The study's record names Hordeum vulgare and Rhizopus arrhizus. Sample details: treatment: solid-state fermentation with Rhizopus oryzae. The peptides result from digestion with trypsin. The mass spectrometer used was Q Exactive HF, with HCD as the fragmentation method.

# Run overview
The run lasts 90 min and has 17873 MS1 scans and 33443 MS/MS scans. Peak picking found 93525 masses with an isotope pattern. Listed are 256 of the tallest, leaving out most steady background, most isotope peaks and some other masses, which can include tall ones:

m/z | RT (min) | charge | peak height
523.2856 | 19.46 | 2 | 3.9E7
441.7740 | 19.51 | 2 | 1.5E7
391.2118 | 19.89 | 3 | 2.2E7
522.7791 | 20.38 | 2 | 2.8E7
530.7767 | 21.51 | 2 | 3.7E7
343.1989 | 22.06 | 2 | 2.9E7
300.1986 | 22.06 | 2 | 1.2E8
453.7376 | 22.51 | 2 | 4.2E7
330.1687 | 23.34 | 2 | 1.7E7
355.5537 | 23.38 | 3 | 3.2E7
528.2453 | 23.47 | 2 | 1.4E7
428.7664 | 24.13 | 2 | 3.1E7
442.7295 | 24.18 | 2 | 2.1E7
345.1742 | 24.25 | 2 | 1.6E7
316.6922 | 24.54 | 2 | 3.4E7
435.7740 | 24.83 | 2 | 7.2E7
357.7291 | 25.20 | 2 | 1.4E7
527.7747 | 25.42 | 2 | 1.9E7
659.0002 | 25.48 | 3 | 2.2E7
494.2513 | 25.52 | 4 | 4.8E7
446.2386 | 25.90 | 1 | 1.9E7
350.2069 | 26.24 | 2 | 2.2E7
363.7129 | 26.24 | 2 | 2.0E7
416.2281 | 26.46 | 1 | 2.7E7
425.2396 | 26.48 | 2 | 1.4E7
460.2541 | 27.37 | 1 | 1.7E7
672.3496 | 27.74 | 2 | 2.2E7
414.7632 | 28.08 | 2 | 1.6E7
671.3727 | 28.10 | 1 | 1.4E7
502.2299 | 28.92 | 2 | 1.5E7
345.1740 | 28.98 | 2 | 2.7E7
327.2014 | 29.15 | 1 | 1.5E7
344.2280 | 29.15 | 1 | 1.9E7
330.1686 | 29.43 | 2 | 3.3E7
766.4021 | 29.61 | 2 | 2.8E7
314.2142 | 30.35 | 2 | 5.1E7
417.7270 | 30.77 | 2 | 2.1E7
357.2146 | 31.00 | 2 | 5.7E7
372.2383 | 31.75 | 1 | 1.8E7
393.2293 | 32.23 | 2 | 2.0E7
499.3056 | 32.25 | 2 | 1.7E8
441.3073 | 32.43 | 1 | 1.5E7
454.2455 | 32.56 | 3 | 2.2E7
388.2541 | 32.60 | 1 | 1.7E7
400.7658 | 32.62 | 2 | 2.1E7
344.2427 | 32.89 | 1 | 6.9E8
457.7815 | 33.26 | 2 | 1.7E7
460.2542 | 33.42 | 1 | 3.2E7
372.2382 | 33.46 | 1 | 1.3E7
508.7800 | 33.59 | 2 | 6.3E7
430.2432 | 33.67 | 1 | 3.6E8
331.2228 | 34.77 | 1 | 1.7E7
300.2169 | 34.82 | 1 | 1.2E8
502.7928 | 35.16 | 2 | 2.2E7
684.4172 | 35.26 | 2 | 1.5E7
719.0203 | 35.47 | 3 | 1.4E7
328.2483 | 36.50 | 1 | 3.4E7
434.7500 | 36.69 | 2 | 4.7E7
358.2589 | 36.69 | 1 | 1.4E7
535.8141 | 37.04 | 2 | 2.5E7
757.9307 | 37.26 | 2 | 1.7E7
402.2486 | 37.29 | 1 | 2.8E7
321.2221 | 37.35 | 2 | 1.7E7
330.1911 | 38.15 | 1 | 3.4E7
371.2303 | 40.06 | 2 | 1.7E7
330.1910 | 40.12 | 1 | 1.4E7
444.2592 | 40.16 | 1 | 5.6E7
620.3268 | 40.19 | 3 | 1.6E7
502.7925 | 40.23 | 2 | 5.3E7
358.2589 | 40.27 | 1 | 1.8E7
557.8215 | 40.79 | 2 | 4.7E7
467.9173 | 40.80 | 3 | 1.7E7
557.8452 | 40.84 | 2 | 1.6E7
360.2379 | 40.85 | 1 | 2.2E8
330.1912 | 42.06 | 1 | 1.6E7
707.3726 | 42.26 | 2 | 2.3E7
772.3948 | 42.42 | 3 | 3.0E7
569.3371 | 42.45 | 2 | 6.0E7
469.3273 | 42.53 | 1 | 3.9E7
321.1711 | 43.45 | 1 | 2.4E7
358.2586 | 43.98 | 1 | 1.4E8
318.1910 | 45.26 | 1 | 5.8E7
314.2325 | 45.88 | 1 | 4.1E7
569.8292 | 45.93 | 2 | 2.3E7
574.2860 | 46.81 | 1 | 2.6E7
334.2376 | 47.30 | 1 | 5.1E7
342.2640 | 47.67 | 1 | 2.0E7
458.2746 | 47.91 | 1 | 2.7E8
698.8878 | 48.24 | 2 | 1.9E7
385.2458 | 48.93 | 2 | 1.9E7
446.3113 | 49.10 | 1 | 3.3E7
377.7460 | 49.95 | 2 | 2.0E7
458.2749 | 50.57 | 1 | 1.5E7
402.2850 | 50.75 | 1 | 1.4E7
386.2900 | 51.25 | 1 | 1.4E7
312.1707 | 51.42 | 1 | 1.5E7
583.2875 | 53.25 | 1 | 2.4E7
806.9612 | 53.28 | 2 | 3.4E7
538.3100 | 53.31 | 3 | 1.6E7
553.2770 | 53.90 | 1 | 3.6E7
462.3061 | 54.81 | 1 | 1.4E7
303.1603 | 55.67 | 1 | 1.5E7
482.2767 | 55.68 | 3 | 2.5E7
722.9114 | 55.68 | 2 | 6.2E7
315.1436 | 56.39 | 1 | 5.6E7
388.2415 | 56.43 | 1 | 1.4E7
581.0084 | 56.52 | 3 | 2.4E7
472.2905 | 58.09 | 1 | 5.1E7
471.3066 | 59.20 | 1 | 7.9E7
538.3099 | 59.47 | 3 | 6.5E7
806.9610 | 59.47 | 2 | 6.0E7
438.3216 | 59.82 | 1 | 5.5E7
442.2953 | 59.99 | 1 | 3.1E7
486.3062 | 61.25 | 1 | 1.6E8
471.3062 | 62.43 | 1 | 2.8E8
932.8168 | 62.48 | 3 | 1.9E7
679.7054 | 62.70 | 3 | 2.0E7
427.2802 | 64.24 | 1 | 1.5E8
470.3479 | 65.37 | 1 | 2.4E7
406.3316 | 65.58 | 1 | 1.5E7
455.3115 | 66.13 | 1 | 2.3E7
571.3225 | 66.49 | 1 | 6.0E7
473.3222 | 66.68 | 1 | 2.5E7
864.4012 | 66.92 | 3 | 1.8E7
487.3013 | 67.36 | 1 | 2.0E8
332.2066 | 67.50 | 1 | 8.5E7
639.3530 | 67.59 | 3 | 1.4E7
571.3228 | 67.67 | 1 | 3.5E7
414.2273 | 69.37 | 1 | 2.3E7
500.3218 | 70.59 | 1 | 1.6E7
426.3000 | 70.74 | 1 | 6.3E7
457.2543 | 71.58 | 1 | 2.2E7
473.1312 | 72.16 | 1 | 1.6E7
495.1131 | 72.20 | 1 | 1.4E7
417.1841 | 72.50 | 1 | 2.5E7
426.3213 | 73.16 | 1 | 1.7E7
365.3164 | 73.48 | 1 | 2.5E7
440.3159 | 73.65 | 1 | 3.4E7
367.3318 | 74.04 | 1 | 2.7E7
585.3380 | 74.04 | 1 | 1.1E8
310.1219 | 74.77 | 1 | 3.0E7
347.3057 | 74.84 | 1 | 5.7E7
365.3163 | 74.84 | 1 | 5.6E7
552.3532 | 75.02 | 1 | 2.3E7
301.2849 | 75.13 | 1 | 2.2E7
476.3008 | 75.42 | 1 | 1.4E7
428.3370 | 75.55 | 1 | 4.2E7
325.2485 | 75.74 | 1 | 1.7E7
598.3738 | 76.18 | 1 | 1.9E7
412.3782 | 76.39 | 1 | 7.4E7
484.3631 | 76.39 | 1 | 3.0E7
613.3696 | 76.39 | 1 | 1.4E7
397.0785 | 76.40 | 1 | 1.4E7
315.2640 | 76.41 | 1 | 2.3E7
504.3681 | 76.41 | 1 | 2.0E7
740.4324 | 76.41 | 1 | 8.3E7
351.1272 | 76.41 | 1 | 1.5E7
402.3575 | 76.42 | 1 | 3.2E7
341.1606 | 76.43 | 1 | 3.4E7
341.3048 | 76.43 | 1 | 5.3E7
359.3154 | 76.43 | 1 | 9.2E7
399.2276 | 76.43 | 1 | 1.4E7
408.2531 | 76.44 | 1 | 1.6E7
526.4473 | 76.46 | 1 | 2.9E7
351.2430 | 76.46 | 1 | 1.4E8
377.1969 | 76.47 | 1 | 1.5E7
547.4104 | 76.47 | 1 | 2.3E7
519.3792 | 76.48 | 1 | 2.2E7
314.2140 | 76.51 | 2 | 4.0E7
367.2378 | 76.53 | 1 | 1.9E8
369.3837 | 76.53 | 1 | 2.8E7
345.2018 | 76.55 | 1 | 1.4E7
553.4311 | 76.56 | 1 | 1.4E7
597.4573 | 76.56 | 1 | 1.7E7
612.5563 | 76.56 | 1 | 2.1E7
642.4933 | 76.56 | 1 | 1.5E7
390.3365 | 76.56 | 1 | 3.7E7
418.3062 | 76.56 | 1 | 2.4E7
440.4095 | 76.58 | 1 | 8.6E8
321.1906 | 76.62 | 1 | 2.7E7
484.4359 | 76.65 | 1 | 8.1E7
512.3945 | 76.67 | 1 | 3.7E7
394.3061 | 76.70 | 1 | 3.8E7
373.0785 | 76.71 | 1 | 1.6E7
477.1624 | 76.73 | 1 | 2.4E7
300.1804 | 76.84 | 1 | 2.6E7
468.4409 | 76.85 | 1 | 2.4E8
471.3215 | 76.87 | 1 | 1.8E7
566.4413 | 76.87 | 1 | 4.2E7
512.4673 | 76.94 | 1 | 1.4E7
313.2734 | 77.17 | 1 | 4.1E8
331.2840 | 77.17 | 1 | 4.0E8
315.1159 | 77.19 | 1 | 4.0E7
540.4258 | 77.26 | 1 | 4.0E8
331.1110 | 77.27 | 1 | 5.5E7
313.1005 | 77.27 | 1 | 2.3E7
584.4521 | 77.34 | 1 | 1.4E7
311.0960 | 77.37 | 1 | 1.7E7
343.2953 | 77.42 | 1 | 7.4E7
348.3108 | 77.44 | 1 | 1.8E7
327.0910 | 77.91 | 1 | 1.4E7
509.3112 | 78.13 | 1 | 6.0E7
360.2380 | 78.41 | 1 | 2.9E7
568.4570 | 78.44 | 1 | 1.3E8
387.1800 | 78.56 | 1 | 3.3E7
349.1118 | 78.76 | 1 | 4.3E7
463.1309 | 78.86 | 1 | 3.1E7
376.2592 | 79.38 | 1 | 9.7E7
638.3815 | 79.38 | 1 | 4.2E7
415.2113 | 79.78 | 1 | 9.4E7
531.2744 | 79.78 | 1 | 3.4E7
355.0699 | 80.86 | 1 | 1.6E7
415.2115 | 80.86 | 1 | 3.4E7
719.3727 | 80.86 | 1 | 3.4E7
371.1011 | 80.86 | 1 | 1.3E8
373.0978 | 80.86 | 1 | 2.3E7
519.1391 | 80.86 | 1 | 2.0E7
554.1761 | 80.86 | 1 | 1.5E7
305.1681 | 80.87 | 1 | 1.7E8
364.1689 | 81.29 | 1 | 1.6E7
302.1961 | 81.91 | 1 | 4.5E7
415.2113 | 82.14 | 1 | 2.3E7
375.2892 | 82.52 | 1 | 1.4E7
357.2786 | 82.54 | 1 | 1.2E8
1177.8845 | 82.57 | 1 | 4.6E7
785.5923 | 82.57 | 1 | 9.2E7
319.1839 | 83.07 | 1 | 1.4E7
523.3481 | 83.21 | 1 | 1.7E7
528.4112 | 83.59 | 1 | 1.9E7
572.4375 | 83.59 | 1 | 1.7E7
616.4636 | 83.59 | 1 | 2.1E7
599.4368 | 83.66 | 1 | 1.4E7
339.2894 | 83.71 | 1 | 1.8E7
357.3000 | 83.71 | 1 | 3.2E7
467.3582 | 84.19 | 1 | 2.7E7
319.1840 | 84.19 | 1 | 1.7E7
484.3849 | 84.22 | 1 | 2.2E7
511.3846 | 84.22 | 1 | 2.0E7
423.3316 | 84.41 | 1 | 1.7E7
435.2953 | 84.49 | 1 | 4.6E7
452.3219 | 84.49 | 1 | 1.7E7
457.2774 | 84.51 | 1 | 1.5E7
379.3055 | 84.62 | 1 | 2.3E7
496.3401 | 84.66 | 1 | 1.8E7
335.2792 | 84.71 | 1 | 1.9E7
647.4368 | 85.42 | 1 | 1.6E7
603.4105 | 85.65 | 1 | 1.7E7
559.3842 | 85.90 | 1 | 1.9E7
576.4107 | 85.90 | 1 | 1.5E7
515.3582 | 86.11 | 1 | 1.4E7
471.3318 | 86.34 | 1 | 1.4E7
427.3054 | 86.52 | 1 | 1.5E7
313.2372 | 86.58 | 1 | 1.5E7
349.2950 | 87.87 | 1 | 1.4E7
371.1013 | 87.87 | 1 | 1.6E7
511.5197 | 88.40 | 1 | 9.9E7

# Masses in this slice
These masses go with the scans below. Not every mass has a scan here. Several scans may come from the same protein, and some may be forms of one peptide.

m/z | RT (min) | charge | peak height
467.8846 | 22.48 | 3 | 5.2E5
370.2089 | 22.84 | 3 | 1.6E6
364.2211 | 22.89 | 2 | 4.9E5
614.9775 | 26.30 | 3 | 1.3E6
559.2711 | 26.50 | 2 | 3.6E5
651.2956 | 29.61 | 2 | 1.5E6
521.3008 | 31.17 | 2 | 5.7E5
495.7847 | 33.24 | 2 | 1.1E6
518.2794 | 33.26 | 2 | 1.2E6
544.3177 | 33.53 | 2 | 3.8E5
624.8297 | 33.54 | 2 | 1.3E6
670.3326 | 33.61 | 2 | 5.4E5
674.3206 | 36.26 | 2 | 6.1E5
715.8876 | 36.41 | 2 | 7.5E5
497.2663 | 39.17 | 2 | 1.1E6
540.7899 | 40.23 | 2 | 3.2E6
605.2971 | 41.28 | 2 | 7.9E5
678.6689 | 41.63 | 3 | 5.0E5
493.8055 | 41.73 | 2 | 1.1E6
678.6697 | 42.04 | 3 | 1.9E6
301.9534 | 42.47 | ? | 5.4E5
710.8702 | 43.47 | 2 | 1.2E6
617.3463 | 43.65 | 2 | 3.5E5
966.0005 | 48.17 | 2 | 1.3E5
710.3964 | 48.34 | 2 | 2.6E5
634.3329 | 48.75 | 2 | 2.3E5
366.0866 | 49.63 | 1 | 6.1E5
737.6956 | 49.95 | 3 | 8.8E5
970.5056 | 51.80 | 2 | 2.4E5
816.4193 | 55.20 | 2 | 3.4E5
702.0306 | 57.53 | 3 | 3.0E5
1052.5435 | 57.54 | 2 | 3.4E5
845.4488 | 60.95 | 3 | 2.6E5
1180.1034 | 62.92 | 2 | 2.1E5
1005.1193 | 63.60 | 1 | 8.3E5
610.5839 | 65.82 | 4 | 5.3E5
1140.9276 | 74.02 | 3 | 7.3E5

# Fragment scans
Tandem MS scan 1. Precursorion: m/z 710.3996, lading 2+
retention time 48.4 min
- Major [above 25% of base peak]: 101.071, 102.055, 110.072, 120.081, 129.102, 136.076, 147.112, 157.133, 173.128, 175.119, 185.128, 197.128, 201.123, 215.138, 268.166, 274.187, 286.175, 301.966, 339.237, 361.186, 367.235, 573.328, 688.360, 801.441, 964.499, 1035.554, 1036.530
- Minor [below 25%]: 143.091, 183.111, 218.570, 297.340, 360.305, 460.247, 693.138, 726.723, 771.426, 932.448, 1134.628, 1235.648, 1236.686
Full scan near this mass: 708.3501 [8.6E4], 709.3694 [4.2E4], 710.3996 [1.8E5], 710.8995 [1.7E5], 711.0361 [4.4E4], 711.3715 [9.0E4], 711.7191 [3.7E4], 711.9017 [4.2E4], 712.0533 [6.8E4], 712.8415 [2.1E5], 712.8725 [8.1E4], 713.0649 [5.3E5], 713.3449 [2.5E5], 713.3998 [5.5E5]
Suggested sequence: ALTVAYLDLVADR, probability 99%
Protein: DUF1688 domain-containing protein (G6F51_006462, A0A9P6YBN9, Rhizopus oryzae)
Ions assigned: 136.076 is Y immonium | 157.133 is a2 | 173.128 is internal TV-CO | 175.119 is y1 | 183.111 is internal TV-H2O | 185.128 is b2 | 197.128 is internal LT-H2O | 201.123 is internal TV | 215.138 is internal LT | 268.166 is b3-H2O | 286.175 is b3 | 361.186 is y3 | 367.235 is b4-H2O | 460.247 is y4 | 573.328 is y5 | 688.360 is y6 | 801.441 is y7 | 964.499 is y8 | 1035.554 is y9 | 1134.628 is y10 | 1235.648 is y11

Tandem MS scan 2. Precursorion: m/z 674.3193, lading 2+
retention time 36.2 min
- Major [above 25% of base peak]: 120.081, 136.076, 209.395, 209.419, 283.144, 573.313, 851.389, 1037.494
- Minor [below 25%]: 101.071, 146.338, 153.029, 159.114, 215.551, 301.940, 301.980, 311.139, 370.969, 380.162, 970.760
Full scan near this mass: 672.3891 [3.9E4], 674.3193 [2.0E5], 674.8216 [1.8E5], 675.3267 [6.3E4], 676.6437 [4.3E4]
Suggested sequence: FYSVYDLGNNR, probability 90%
Protein: rhizopuspepsin (G6F64_001329, A0A9P6XIF7, Rhizopus oryzae)
Ions assigned: 120.081 is F immonium | 136.076 is Y immonium | 283.144 is a2 | 311.139 is b2 | 380.162 is b3-H2O | 573.313 is y5 | 851.389 is y7 | 1037.494 is y9

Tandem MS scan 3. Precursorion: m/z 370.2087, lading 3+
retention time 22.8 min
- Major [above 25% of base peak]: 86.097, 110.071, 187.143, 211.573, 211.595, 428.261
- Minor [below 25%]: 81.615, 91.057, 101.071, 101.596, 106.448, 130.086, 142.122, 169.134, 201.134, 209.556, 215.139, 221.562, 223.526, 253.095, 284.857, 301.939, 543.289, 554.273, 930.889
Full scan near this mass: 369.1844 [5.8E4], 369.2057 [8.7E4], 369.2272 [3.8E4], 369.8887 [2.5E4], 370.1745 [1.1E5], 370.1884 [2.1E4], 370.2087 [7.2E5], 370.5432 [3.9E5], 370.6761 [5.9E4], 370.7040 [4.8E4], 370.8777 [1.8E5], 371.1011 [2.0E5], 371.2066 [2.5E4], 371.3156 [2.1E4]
Suggested sequence: TITLHDVPGR, probability 90%
Protein: Linoleate 9S-lipoxygenase 1 (LOX1.1, P29114, Hordeum vulgare)
Ions assigned: 86.097 is L/I immonium | 110.071 is H immonium | 187.143 is a2 | 215.139 is b2 | 253.095 is internal HD | 428.261 is y4 | 543.289 is y5

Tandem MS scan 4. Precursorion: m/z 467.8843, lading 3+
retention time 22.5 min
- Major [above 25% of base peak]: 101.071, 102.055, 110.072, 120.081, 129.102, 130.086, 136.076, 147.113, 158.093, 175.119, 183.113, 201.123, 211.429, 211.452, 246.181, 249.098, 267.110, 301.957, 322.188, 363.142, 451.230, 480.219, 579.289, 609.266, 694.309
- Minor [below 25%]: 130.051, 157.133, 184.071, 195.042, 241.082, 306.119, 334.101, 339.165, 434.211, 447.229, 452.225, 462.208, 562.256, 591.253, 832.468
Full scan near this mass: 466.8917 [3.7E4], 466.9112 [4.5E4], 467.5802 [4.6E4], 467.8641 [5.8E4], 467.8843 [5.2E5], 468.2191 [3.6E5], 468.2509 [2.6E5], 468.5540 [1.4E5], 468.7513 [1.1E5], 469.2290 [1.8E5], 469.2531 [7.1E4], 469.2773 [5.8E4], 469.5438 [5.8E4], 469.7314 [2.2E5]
Suggested sequence: EHGGVEVDQEFR, probability 99%
Protein: Uncharacterized protein (A0A8I6YF24, Hordeum vulgare)
Ions assigned: 101.071 is Q immonium | 102.055 is a1 | 110.072 is H immonium | 120.081 is F immonium | 158.093 is y1-NH3 | 175.119 is y1 | 249.098 is b2-H2O | 267.110 is b2 | 306.119 is b3-H2O | 322.188 is y2 | 363.142 is b4-H2O | 451.230 is y3 | 452.225 is a5 | 462.208 is prec-NH3^3 | 480.219 is b5 | 562.256 is y4-NH3 | 579.289 is y4 | 591.253 is b6-H2O | 609.266 is b6 | 694.309 is y5

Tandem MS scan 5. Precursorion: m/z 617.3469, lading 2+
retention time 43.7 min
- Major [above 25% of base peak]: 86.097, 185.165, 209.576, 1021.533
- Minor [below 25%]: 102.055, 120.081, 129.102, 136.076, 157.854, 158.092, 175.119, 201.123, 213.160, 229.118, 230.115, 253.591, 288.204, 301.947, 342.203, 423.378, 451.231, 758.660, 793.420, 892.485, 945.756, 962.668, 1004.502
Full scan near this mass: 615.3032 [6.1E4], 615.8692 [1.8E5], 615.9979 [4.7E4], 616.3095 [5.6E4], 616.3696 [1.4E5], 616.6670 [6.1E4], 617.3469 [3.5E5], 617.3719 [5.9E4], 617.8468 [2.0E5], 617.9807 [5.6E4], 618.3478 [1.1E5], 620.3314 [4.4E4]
Suggested sequence: LVEVTQLFER, probability 99%
Protein: PCI domain-containing protein (LOC123446899, A0A8I6Y9D8, Hordeum vulgare)
Ions assigned: 86.097 is L/I immonium | 102.055 is E immonium | 120.081 is F immonium | 158.092 is y1-NH3 | 175.119 is y1 | 185.165 is a2 | 201.123 is internal VT | 213.160 is b2 | 229.118 is internal VE | 230.115 is internal TQ | 342.203 is b3 | 451.231 is y3 | 793.420 is y6 | 892.485 is y7 | 1004.502 is y8-NH3 | 1021.533 is y8

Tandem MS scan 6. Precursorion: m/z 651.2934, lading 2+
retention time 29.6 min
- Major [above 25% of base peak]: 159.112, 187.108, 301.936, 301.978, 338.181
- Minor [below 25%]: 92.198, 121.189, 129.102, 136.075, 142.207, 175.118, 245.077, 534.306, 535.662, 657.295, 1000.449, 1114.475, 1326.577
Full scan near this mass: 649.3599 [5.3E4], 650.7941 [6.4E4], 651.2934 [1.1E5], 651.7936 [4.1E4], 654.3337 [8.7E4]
Suggested sequence: SVDEGGVGFDYR via the M+1 peak, probability 80%; else another sequence or form, probability 20%
Protein: 1,4-alpha-glucan branching enzyme (A0A8I7BFU9, Hordeum vulgare), if the peptide is right
Ions assigned: 136.075 is Y immonium | 159.112 is a2 | 175.118 is y1 | 187.108 is b2 | 245.077 is internal DE | 338.181 is y2 | 657.295 is y5 | 1114.475 is y10

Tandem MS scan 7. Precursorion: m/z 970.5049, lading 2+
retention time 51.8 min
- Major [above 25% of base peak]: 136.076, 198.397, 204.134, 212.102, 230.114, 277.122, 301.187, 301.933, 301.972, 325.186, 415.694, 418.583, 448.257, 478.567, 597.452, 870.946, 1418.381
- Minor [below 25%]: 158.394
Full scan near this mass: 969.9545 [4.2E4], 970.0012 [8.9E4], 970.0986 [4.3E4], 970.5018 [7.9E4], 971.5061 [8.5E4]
Suggested sequence: QTLINAGGIFEM[Oxidation]TVFPGK via the M+1 peak, probability 60%; else another sequence or form, probability 40%
Protein: Linoleate 9S-lipoxygenase 1 (LOX1.1, P29114, Hordeum vulgare), if the peptide is right
Ions assigned: 204.134 is y2 | 212.102 is b2-H2O | 230.114 is b2 | 301.187 is y3 | 325.186 is b3-H2O | 448.257 is y4

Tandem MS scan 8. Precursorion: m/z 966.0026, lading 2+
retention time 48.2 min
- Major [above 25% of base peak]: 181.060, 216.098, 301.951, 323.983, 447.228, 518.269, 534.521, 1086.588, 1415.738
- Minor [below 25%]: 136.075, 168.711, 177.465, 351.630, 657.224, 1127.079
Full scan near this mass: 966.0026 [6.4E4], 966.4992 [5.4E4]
Suggested sequence: SQLDASEIDQVLLAGGSAR via the M+1 peak, probability 90%
Protein: Uncharacterized protein (G6F51_010516, A0A9P6Y1B4, Rhizopus oryzae)
Ions assigned: 216.098 is b2 | 447.228 is y5 | 518.269 is y6 | 1086.588 is y11 | 1415.738 is y14

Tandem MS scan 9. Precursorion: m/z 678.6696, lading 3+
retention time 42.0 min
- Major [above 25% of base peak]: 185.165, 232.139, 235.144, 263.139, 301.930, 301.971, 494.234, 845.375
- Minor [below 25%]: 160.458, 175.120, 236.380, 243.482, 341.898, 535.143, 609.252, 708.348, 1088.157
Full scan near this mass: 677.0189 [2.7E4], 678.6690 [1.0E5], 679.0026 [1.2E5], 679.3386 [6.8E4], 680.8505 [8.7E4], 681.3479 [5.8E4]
Suggested sequence: VYVIDTGINVDHVDFN[Deamidated]GR, probability 90%
Protein: Serine protease (G6F51_007963, A0A9P6Y836, Rhizopus oryzae)
Ions assigned: 175.120 is y1 | 232.139 is y2 | 235.144 is a2 | 263.139 is b2 | 494.234 is y4 | 609.252 is y5 | 845.375 is y7

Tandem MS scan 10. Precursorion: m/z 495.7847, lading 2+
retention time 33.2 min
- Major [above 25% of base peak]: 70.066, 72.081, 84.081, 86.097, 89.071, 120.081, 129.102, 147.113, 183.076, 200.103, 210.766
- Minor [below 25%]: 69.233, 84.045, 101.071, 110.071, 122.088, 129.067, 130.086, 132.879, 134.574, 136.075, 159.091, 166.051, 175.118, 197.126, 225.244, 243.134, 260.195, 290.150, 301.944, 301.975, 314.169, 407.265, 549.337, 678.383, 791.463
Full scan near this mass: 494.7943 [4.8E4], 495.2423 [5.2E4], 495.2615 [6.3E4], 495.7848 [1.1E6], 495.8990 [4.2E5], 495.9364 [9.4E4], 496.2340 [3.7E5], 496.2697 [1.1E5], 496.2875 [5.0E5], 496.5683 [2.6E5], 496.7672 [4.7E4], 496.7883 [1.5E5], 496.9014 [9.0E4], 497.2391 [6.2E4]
Suggested sequence: AQLEAAFLK, probability 99%
Protein: Peroxidase (LOC123429457, F2E8K5, Hordeum vulgare)
Ions assigned: 84.045 is E-H2O immonium | 84.081 is K-NH3 immonium | 86.097 is L/I immonium | 101.071 is Q immonium | 120.081 is F immonium | 129.102 is y1-H2O | 130.086 is y1-NH3 | 147.113 is y1 | 183.076 is b2-NH3 | 200.103 is b2 | 260.195 is y2 | 290.150 is internal AAF | 314.169 is internal LEA | 407.265 is y3 | 549.337 is y5 | 678.383 is y6 | 791.463 is y7

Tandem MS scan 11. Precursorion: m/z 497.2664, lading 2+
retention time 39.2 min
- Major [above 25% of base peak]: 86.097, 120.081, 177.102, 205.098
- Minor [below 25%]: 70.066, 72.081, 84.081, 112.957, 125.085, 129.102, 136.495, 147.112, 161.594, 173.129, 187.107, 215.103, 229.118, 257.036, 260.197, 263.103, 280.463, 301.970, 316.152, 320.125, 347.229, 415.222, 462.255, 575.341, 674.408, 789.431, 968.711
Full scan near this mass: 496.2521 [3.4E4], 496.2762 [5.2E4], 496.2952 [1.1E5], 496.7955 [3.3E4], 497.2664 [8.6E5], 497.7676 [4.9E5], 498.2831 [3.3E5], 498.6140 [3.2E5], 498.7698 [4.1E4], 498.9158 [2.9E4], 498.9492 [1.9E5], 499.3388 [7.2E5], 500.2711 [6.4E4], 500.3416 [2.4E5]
Suggested sequence: GFDVIDSIK, probability 99%
Protein: Peroxidase (LOC123429457, F2E8K5, Hordeum vulgare)
Ions assigned: 72.081 is V immonium | 84.081 is K-NH3 immonium | 86.097 is L/I immonium | 120.081 is F immonium | 129.102 is y1-H2O | 147.112 is y1 | 177.102 is a2 | 187.107 is internal DV-CO | 205.098 is b2 | 215.103 is internal DV | 229.118 is internal ID | 260.197 is y2 | 263.103 is internal FD | 316.152 is internal IDS | 320.125 is b3 | 347.229 is y3 | 415.222 is internal VIDS | 462.255 is y4 | 575.341 is y5 | 674.408 is y6 | 789.431 is y7

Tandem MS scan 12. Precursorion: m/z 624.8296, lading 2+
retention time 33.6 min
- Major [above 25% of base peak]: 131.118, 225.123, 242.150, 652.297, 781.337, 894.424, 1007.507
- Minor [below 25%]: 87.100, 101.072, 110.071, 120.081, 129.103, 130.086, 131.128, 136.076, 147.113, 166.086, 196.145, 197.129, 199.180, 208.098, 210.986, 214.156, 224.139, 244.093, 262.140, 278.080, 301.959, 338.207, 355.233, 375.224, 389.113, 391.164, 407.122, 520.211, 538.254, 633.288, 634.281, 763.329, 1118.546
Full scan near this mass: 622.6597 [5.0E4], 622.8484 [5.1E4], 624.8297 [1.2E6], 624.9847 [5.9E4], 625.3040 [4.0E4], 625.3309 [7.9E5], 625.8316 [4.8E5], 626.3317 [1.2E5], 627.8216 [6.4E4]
Suggested sequence: IQLIENM[Dioxidation]LDK, probability 90%
Protein: Phosphoglycerate kinase (G6F51_010237, A0A9P6Y236, Rhizopus oryzae)
Ions assigned: 101.072 is Q immonium | 129.103 is y1-H2O | 130.086 is y1-NH3 | 147.113 is y1 | 214.156 is a2 | 224.139 is b2-H2O | 225.123 is b2-NH3 | 242.150 is b2 | 244.093 is internal EN | 262.140 is y2 | 278.080 is internal NM[Dioxidation] | 338.207 is b3-NH3 | 355.233 is b3 | 375.224 is y3 | 389.113 is internal ENM[Dioxidation]-H2O | 391.164 is internal NM[Dioxidation]L | 407.122 is internal ENM[Dioxidation] | 520.211 is internal IENM[Dioxidation] | 538.254 is y4 | 634.281 is y5-H2O | 652.297 is y5 | 763.329 is y6-H2O | 781.337 is y6 | 894.424 is y7 | 1007.507 is y8 | 1118.546 is y9-NH3

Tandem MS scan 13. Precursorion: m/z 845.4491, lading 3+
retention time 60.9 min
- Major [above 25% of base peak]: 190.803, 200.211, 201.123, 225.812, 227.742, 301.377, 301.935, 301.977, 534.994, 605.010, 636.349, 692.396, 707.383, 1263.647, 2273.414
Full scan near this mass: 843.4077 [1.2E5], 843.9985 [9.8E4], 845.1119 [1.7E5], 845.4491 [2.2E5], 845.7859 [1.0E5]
Suggested sequence: EVPIDSVIFGNVLQTDVAGAYVAR via the M+1 peak, probability 60%; else another sequence or form, probability 40%
Protein: Uncharacterized protein (G6F51_009740, A0A9P7C6W8, Rhizopus oryzae), if the peptide is right
Ions assigned: 201.123 is a2 | 636.349 is y6 | 707.383 is y7 | 1263.647 is y12

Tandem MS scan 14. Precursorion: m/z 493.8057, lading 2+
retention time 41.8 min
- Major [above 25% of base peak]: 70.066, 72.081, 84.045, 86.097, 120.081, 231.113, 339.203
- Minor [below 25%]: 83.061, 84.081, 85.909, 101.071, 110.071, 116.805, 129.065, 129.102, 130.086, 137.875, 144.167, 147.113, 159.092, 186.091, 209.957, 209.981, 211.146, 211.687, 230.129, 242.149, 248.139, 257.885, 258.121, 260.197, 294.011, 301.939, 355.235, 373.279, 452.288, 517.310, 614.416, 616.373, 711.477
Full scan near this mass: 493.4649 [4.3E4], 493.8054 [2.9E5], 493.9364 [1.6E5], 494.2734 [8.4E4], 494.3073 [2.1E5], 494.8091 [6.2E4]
Suggested sequence: QFPLQLIK, probability 98%
Protein: Linoleate 9S-lipoxygenase 1 (LOX1.1, P29114, Hordeum vulgare)
Ions assigned: 70.066 is P immonium | 84.045 is Q-NH3 immonium | 84.081 is K-NH3 immonium | 86.097 is L/I immonium | 101.071 is a1 | 120.081 is F immonium | 129.102 is y1-H2O | 130.086 is y1-NH3 | 147.113 is y1 | 211.146 is internal PL | 242.149 is internal LQ | 248.139 is a2 | 258.121 is b2-H2O | 260.197 is y2 | 339.203 is internal PLQ | 355.235 is internal LQL | 373.279 is y3 | 452.288 is internal PLQL | 614.416 is y5 | 711.477 is y6

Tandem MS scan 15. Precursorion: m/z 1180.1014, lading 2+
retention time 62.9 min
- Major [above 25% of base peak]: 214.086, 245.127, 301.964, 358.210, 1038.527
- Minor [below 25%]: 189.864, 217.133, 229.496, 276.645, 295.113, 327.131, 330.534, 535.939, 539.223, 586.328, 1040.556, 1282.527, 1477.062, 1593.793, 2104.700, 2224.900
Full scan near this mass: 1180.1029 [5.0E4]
Suggested sequence: FM[Oxidation]PFLIDVNNLPGNFIYATR via the M+1 peak, probability 60%; else another sequence or form, probability 40%
Protein: Linoleate 9S-lipoxygenase 1 (LOX1.1, P29114, Hordeum vulgare), if the peptide is right
Ions assigned: 295.113 is b2 | 358.210 is internal PFL | 539.223 is b4 | 586.328 is internal PFLID | 1038.527 is y9 | 1593.793 is y14

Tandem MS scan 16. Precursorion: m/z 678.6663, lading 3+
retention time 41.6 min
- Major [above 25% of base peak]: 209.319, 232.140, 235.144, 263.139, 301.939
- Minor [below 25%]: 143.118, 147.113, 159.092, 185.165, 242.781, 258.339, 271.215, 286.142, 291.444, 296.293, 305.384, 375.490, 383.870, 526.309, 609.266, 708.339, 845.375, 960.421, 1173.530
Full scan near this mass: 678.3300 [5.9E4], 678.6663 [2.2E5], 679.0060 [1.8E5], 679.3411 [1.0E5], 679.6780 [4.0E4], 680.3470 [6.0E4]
The same precursor as scan 9 and at about the same time. Recurring here: scan 9's b2, y2, y5 and y7.
Suggested sequence: VYVIDTGINVDHVDFN[Deamidated]GR, probability 90%
Protein: Serine protease (G6F51_007963, A0A9P6Y836, Rhizopus oryzae)
Ions assigned: 232.140 is y2 | 235.144 is a2 | 263.139 is b2 | 609.266 is y5 | 708.339 is y6 | 845.375 is y7 | 960.421 is y8 | 1173.530 is y10

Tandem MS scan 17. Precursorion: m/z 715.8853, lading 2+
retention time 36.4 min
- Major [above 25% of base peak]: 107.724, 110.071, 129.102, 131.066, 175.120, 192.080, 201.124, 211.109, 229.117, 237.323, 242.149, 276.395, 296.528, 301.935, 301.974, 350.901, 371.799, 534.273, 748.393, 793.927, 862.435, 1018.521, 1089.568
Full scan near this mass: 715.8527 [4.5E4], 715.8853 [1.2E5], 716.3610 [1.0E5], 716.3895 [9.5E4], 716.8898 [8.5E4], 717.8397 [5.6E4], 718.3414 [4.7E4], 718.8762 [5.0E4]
Suggested sequence: EVLAGVNPVM[Dioxidation]ITR, probability 85%; else another sequence or form, probability 15%
Protein: Linoleate 9S-lipoxygenase 1 (LOX1.1, P29114, Hordeum vulgare)
Ions assigned: 175.120 is y1 | 201.124 is a2 | 211.109 is b2-H2O | 229.117 is b2 | 242.149 is internal LAG | 534.273 is y4-H2O | 748.393 is y6 | 862.435 is y7 | 1018.521 is y9 | 1089.568 is y10

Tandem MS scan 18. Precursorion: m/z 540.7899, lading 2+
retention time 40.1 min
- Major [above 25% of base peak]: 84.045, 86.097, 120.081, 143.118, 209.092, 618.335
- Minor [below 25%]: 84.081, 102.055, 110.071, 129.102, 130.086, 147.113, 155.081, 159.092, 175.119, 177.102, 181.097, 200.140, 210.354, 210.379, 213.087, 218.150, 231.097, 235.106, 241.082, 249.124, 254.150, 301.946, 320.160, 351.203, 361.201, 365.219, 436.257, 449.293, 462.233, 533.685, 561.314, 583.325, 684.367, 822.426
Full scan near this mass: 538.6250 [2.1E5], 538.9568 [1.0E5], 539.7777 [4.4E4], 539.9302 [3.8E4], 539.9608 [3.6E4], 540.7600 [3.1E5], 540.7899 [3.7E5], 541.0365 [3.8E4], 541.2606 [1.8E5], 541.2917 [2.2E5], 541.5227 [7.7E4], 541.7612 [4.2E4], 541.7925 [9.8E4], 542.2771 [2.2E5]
Suggested sequence: EPGLTFAFAK, probability 98%
Protein: rhizopuspepsin (G6F64_001329, A0A9P6XIF7, Rhizopus oryzae)
Ions assigned: 84.045 is E-H2O immonium | 84.081 is K-NH3 immonium | 86.097 is L/I immonium | 102.055 is a1 | 120.081 is F immonium | 129.102 is y1-H2O | 130.086 is y1-NH3 | 147.113 is y1 | 155.081 is internal PG | 200.140 is y2-H2O | 209.092 is b2-H2O | 218.150 is y2 | 249.124 is internal TF | 320.160 is internal TFA | 365.219 is y3 | 436.257 is y4 | 583.325 is y5 | 684.367 is y6

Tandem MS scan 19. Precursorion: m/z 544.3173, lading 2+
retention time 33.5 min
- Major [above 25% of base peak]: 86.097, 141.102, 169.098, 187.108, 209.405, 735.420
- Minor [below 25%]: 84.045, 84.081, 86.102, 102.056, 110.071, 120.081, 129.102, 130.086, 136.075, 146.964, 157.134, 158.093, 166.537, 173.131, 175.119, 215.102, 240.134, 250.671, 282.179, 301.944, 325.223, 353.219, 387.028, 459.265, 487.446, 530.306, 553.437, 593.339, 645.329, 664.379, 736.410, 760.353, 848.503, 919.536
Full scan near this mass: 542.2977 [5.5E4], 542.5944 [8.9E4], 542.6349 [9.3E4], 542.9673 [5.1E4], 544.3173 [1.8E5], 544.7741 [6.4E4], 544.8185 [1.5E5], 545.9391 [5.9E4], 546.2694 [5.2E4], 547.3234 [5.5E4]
Suggested sequence: APAIAAAAYLR, probability 99%
Protein: Citrate synthase (LOC123452492, A0A8I6YLX1, Hordeum vulgare)
Ions assigned: 86.097 is L/I immonium | 136.075 is Y immonium | 141.102 is a2 | 158.093 is y1-NH3 | 169.098 is b2 | 175.119 is y1 | 240.134 is b3 | 282.179 is internal PAI | 325.223 is a4 | 353.219 is b4 | 593.339 is y5 | 664.379 is y6 | 735.420 is y7 | 848.503 is y8 | 919.536 is y9

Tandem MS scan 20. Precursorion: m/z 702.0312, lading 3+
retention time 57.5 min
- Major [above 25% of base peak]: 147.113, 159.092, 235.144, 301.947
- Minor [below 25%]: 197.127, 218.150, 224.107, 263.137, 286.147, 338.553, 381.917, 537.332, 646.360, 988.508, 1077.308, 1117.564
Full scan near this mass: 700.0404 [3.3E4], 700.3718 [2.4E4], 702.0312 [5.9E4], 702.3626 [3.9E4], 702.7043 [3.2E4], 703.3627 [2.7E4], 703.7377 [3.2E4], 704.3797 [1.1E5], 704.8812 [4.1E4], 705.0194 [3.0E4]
Suggested sequence: VYTPVPSGSVEGWVWELAK, probability 90%
Protein: Linoleate 9S-lipoxygenase 1 (LOX1.1, P29114, Hordeum vulgare)
Ions assigned: 147.113 is y1 | 159.092 is W immonium | 197.127 is internal PV | 218.150 is y2 | 235.144 is a2 | 263.137 is b2 | 646.360 is y5 | 988.508 is y8 | 1117.564 is y9

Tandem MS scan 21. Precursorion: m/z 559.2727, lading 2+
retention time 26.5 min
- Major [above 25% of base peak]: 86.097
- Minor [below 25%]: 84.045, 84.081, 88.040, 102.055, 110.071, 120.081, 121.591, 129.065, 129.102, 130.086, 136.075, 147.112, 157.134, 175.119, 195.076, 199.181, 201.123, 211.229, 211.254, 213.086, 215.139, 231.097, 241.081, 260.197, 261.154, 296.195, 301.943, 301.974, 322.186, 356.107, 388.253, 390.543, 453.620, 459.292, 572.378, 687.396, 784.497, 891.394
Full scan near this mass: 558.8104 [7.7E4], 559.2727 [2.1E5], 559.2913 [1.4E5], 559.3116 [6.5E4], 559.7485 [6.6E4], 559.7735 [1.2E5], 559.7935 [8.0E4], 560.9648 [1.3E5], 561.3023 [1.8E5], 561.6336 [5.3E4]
Suggested sequence: EEDGDLAGALK, probability 99%
Protein: Enoyl reductase (ER) domain-containing protein (LOC123442778, M0YR50, Hordeum vulgare)
Ions assigned: 84.045 is E-H2O immonium | 84.081 is K-NH3 immonium | 86.097 is L/I immonium | 88.040 is D immonium | 102.055 is a1 | 129.065 is internal AG | 129.102 is y1-H2O | 130.086 is y1-NH3 | 147.112 is y1 | 231.097 is a2 | 241.081 is b2-H2O | 260.197 is y2 | 356.107 is b3-H2O | 388.253 is y4 | 459.292 is y5 | 572.378 is y6 | 687.396 is y7

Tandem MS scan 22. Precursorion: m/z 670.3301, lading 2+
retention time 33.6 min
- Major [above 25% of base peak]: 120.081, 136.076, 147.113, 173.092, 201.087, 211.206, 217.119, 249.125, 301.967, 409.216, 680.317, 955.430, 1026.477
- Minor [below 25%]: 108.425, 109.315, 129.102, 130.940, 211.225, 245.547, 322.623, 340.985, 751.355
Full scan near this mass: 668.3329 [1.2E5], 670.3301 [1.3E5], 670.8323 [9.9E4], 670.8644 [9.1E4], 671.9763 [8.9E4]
Suggested sequence: EAIAGFAAAEM[Dioxidation]VK, probability 85%; else another sequence or form, probability 15%
Protein: Ricin B lectin domain-containing protein (G6F51_009288, A0A9P7C7R2, Rhizopus oryzae)
Ions assigned: 120.081 is F immonium | 129.102 is y1-H2O | 147.113 is y1 | 173.092 is a2 | 201.087 is b2 | 409.216 is y3 | 680.317 is y6 | 751.355 is y7 | 955.430 is y9 | 1026.477 is y10

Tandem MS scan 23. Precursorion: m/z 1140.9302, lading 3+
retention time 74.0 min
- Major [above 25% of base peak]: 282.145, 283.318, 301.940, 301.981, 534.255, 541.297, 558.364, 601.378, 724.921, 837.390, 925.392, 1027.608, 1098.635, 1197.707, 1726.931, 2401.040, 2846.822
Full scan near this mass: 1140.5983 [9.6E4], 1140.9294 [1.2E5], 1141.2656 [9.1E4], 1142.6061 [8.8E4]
Suggested sequence: FGDDYVDIDPVGAAIDTGSSLLVAPTTVAALINK via the M+2 peak, probability 60%; else another sequence or form, probability 40%
Protein: rhizopuspepsin (G6F64_001329, A0A9P6XIF7, Rhizopus oryzae), if the peptide is right
Ions assigned: 541.297 is internal PTTVAA | 558.364 is y5 | 925.392 is b8 | 1027.608 is y10 | 1098.635 is y11 | 1197.707 is y12

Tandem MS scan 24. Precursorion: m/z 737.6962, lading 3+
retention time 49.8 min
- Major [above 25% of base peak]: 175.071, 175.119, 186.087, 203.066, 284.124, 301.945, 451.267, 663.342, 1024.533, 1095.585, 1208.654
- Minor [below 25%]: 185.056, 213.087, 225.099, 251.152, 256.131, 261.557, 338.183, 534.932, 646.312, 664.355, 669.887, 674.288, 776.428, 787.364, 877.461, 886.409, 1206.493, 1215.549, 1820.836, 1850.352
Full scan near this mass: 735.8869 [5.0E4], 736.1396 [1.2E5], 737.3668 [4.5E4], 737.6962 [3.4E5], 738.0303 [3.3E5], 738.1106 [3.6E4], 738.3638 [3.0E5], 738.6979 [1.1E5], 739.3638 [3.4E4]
Suggested sequence: DSVGQYESHIAFTLPDLYR, probability 99%
Protein: Sucrose synthase 1 (SS1, P31922, Hordeum vulgare)
Ions assigned: 175.071 is a2 | 175.119 is y1 | 185.056 is b2-H2O | 186.087 is internal GQ | 203.066 is b2 | 213.087 is internal PD | 225.099 is internal SH | 251.152 is internal HI | 284.124 is b3-H2O | 338.183 is y2 | 451.267 is y3 | 646.312 is y5-NH3 | 663.342 is y5 | 664.355 is y11-H2O^2 | 776.428 is y6 | 877.461 is y7 | 1024.533 is y8 | 1095.585 is y9 | 1208.654 is y10

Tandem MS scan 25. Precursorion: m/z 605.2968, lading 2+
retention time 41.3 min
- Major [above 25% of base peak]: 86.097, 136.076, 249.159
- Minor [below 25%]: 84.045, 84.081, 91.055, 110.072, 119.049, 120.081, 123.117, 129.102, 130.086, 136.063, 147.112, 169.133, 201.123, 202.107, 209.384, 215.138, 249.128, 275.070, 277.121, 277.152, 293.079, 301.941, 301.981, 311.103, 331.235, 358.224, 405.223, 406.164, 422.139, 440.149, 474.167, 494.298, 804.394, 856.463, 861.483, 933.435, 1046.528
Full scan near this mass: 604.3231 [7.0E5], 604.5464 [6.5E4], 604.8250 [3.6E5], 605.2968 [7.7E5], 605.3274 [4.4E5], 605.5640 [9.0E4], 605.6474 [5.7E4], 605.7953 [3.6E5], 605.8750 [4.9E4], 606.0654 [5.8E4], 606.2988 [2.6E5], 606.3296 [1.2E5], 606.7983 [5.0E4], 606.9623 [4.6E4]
Suggested sequence: YLEM[Dioxidation]FYALK, probability 75%; else another sequence or form, probability 25%
Protein: Sucrose synthase 1 (SS1, P31922, Hordeum vulgare), if the peptide is right
Ions assigned: 84.045 is E-H2O immonium | 84.081 is K-NH3 immonium | 86.097 is L/I immonium | 120.081 is F immonium | 129.102 is y1-H2O | 130.086 is y1-NH3 | 136.076 is Y immonium | 147.112 is y1 | 249.159 is a2 | 275.070 is internal EM[Dioxidation]-H2O | 277.152 is b2 | 293.079 is internal EM[Dioxidation] | 311.103 is internal M[Dioxidation]F | 331.235 is y3 | 406.164 is internal LEM[Dioxidation] | 422.139 is internal EM[Dioxidation]F-H2O | 440.149 is internal EM[Dioxidation]F | 474.167 is internal M[Dioxidation]FY | 494.298 is y4 | 804.394 is y6 | 933.435 is y7 | 1046.528 is y8

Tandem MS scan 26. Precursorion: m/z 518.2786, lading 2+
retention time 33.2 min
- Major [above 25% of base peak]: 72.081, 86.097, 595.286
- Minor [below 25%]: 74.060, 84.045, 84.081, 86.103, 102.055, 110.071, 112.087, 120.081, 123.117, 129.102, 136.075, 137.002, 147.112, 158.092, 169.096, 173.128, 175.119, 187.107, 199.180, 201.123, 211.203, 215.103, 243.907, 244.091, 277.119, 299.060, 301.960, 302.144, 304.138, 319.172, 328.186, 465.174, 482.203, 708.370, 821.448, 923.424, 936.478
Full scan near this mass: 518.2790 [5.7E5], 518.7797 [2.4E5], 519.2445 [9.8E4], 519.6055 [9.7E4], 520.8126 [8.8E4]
Suggested sequence: VDLLIM[Dioxidation]GSR, probability 90%
Protein: UspA domain-containing protein (G6F51_009945, A0A9P6Y2T6, Rhizopus oryzae)
Ions assigned: 72.081 is V immonium | 86.097 is L/I immonium | 112.087 is R-NH3 immonium | 158.092 is y1-NH3 | 175.119 is y1 | 187.107 is a2 | 215.103 is b2 | 277.119 is internal IM[Dioxidation] | 302.144 is y3-NH3 | 319.172 is y3 | 328.186 is b3 | 465.174 is y4-NH3 | 482.203 is y4 | 595.286 is y5 | 708.370 is y6 | 821.448 is y7 | 936.478 is y8

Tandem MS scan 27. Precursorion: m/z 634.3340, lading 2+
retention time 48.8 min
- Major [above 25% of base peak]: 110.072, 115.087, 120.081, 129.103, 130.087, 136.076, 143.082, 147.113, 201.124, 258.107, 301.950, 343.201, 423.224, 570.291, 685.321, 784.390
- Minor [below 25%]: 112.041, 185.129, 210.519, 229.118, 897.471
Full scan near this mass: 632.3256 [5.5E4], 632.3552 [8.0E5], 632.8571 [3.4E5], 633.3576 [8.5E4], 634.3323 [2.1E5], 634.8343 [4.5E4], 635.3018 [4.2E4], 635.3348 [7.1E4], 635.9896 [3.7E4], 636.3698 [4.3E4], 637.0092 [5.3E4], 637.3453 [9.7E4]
Suggested sequence: AADILVN[Deamidated]FFEK, probability 99%
Protein: Sucrose synthase 1 (SS1, P31922, Hordeum vulgare)
Ions assigned: 115.087 is a2 | 120.081 is F immonium | 129.103 is y1-H2O | 130.087 is y1-NH3 | 143.082 is b2 | 147.113 is y1 | 201.124 is internal DI-CO | 229.118 is internal DI | 258.107 is b3 | 423.224 is y3 | 570.291 is y4 | 685.321 is y5 | 784.390 is y6 | 897.471 is y7

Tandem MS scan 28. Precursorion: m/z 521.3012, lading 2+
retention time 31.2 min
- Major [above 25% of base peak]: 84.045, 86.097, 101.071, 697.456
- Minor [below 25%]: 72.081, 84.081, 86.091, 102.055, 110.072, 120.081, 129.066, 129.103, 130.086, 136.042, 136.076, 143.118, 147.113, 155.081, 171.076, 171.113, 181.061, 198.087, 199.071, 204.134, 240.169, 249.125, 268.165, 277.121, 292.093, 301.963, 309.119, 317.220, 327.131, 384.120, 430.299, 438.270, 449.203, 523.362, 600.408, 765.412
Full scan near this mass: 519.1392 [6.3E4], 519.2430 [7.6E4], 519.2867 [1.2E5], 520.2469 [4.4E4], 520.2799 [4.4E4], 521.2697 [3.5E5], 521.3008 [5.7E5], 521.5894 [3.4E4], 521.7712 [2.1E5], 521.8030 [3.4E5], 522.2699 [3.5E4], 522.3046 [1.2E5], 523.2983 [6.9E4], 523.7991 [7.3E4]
Suggested sequence: ESQPGILGLK, probability 90%
Protein: Glutathione peroxidase (G6F51_010513, A0A9P7C6C5, Rhizopus oryzae)
Ions assigned: 84.045 is E-H2O immonium | 84.081 is K-NH3 immonium | 86.097 is L/I immonium | 101.071 is Q immonium | 102.055 is a1 | 129.103 is y1-H2O | 130.086 is y1-NH3 | 143.118 is internal GI-CO | 147.113 is y1 | 155.081 is internal PG | 171.113 is internal GI | 199.071 is b2-H2O | 268.165 is internal PGI | 317.220 is y3 | 327.131 is b3-H2O | 430.299 is y4 | 438.270 is internal PGILG | 600.408 is y6 | 697.456 is y7

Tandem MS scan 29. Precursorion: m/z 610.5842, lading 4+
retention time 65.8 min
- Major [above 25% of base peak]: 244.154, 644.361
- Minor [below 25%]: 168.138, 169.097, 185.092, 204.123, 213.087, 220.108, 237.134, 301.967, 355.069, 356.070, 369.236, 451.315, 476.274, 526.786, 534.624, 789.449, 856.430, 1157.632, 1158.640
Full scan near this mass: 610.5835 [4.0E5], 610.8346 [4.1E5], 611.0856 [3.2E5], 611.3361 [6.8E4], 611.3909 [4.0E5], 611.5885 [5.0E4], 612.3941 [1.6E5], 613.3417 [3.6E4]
Suggested sequence: VHDTIHLLLDLLEAPDPASLEK, probability 60%; else another sequence or form, probability 40%
Protein: Sucrose synthase 1 (SS1, P31922, Hordeum vulgare), if the peptide is right
Ions assigned: 237.134 is b2 | 476.274 is y4 | 644.361 is y6 | 856.430 is y8 | 1157.632 is b10 | 1158.640 is b10+i

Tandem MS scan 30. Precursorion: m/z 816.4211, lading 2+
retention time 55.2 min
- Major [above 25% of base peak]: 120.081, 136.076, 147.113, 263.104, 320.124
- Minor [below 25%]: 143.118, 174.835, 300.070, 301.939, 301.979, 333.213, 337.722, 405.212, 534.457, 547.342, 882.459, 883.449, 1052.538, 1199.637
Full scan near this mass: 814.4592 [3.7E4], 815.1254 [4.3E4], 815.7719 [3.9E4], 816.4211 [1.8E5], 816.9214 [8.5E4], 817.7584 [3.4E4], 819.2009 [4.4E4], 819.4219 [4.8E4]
Suggested sequence: FDGIFGLGYDTISVK, probability 95%
Protein: rhizopuspepsin (G6F64_001329, A0A9P6XIF7, Rhizopus oryzae)
Ions assigned: 120.081 is F immonium | 136.076 is Y immonium | 147.113 is y1 | 263.104 is b2 | 320.124 is b3 | 333.213 is y3 | 547.342 is y5 | 882.459 is y8 | 1199.637 is y11

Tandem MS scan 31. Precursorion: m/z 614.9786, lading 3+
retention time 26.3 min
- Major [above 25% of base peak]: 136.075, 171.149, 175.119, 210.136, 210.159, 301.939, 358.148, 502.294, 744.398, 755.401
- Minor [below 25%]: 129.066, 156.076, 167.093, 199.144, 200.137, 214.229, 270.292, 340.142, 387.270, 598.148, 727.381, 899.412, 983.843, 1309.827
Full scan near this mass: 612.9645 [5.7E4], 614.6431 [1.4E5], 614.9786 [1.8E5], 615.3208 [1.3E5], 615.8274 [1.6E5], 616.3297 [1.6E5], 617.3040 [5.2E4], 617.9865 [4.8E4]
Suggested sequence: VVYGHLDDAQNQDIVR via the M+1 peak, probability 90%
Protein: Aconitate hydratase, mitochondrial (G6F51_006343, A0A9P6YB70, Rhizopus oryzae)
Ions assigned: 136.075 is Y immonium | 171.149 is a2 | 175.119 is y1 | 199.144 is b2 | 358.148 is internal YGH | 387.270 is y3 | 502.294 is y4 | 744.398 is y6

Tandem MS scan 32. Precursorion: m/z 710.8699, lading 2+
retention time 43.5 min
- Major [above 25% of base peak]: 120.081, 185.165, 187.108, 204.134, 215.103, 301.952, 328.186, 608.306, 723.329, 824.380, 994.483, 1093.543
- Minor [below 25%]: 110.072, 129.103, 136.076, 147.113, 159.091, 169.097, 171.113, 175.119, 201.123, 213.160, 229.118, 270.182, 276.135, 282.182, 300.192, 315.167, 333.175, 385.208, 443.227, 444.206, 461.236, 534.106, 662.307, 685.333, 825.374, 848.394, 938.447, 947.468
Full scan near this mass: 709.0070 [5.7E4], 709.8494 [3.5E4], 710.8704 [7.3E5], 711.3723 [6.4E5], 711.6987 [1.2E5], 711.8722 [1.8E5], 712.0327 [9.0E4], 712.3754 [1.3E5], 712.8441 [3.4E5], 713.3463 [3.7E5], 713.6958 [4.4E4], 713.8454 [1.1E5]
Suggested sequence: VDIVGLTDFQEGK, probability 99%
Protein: Aconitate hydratase, mitochondrial (G6F51_006343, A0A9P6YB70, Rhizopus oryzae)
Ions assigned: 120.081 is F immonium | 129.103 is y1-H2O | 147.113 is y1 | 171.113 is internal GL | 185.165 is internal IV-CO | 187.108 is a2 | 201.123 is internal DI-CO | 204.134 is y2 | 213.160 is internal IV | 215.103 is b2 | 229.118 is internal DI | 270.182 is internal IVG | 276.135 is internal FQ | 300.192 is a3 | 315.167 is y3-H2O | 328.186 is b3 | 333.175 is y3 | 385.208 is internal DIVG | 443.227 is y4-H2O | 444.206 is y4-NH3 | 461.236 is y4 | 608.306 is y5 | 723.329 is y6 | 824.380 is y7 | 994.483 is y9 | 1093.543 is y10

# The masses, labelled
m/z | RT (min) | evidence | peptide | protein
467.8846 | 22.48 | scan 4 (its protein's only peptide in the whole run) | EHGGVEVDQEFR | Uncharacterized protein (A0A8I6YF24) (rests on one peptide)
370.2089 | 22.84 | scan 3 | TITLHDVPGR | LOX1.1
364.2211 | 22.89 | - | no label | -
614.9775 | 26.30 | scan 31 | VVYGHLDDAQNQDIVR via the M+1 peak | Aconitate hydratase, mitochondrial (A0A9P6YB70)
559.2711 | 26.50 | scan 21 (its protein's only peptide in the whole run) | EEDGDLAGALK | Enoyl reductase (ER) domain-containing protein (M0YR50) (rests on one peptide)
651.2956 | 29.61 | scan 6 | SVDEGGVGFDYR via the M+1 peak (uncertain) | 1,4-alpha-glucan branching enzyme (A0A8I7BFU9), if the peptide is right
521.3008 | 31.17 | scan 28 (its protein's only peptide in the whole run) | ESQPGILGLK | Glutathione peroxidase (A0A9P7C6C5) (rests on one peptide)
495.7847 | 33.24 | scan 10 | AQLEAAFLK | Peroxidase (F2E8K5)
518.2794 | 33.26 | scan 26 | VDLLIM[Dioxidation]GSR | UspA domain-containing protein (A0A9P6Y2T6)
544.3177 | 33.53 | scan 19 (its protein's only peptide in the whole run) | APAIAAAAYLR | Citrate synthase (A0A8I6YLX1) (rests on one peptide)
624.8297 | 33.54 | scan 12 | IQLIENM[Dioxidation]LDK | Phosphoglycerate kinase (A0A9P6Y236)
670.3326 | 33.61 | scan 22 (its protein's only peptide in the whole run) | EAIAGFAAAEM[Dioxidation]VK | Ricin B lectin domain-containing protein (A0A9P7C7R2) (rests on one peptide)
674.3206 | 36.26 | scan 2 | FYSVYDLGNNR | rhizopuspepsin (A0A9P6XIF7)
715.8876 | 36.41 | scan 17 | EVLAGVNPVM[Dioxidation]ITR | LOX1.1
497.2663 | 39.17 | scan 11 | GFDVIDSIK | Peroxidase (F2E8K5)
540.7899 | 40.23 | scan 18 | EPGLTFAFAK | rhizopuspepsin (A0A9P6XIF7)
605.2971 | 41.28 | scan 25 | YLEM[Dioxidation]FYALK (uncertain) | SS1, if the peptide is right
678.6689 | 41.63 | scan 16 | VYVIDTGINVDHVDFN[Deamidated]GR | Serine protease (A0A9P6Y836)
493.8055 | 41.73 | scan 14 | QFPLQLIK | LOX1.1
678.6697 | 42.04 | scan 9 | VYVIDTGINVDHVDFN[Deamidated]GR | Serine protease (A0A9P6Y836)
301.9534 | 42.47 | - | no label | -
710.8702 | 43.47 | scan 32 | VDIVGLTDFQEGK | Aconitate hydratase, mitochondrial (A0A9P6YB70)
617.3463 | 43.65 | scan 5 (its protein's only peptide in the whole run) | LVEVTQLFER | PCI domain-containing protein (A0A8I6Y9D8) (rests on one peptide)
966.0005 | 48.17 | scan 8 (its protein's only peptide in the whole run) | SQLDASEIDQVLLAGGSAR via the M+1 peak | Uncharacterized protein (A0A9P6Y1B4) (rests on one peptide)
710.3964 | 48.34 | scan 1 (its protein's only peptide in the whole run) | ALTVAYLDLVADR | DUF1688 domain-containing protein (A0A9P6YBN9) (rests on one peptide)
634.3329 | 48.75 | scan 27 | AADILVN[Deamidated]FFEK | SS1
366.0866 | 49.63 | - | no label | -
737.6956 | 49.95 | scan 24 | DSVGQYESHIAFTLPDLYR | SS1
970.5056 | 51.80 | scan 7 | QTLINAGGIFEM[Oxidation]TVFPGK via the M+1 peak (uncertain) | LOX1.1, if the peptide is right
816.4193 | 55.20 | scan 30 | FDGIFGLGYDTISVK | rhizopuspepsin (A0A9P6XIF7)
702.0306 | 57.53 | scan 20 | VYTPVPSGSVEGWVWELAK | LOX1.1
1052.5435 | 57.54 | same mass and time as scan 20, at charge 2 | VYTPVPSGSVEGWVWELAK | LOX1.1
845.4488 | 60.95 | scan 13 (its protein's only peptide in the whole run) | EVPIDSVIFGNVLQTDVAGAYVAR via the M+1 peak (uncertain) | Uncharacterized protein (A0A9P7C6W8), if the peptide is right (rests on one peptide)
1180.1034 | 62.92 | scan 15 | FM[Oxidation]PFLIDVNNLPGNFIYATR via the M+1 peak (uncertain) | LOX1.1, if the peptide is right
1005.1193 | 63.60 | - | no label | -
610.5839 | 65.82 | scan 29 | VHDTIHLLLDLLEAPDPASLEK (uncertain) | SS1, if the peptide is right
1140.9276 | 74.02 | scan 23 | FGDDYVDIDPVGAAIDTGSSLLVAPTTVAALINK via the M+2 peak (uncertain) | rhizopuspepsin (A0A9P6XIF7), if the peptide is right

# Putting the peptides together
- Scans 2, 18 and 30: 3 peptides of rhizopuspepsin (G6F64_001329, A0A9P6XIF7, Rhizopus oryzae). These scans cover residues 440-464 and 644-654 of its 661 residues. Scan 23 may belong here too.
- Scans 3, 14, 17 and 20: 4 peptides of Linoleate 9S-lipoxygenase 1 (LOX1.1, P29114, Hordeum vulgare). These scans cover residues 126-135, 322-329, 364-376 and 483-501 of its 862 residues. Scans 7 and 15 may belong here too.
- Scans 10 and 11: 2 peptides of Peroxidase (LOC123429457, F2E8K5, Hordeum vulgare). These scans cover residues 93-101 and 163-171 of its 313 residues.
- Scans 24 and 27: 2 peptides of Sucrose synthase 1 (SS1, P31922, Hordeum vulgare). These scans cover residues 485-503 and 714-724 of its 807 residues. Scans 25 and 29 may belong here too.
- Scans 31 and 32: 2 peptides of Aconitate hydratase, mitochondrial (G6F51_006343, A0A9P6YB70, Rhizopus oryzae). These scans cover residues 76-91 and 731-743 of its 786 residues.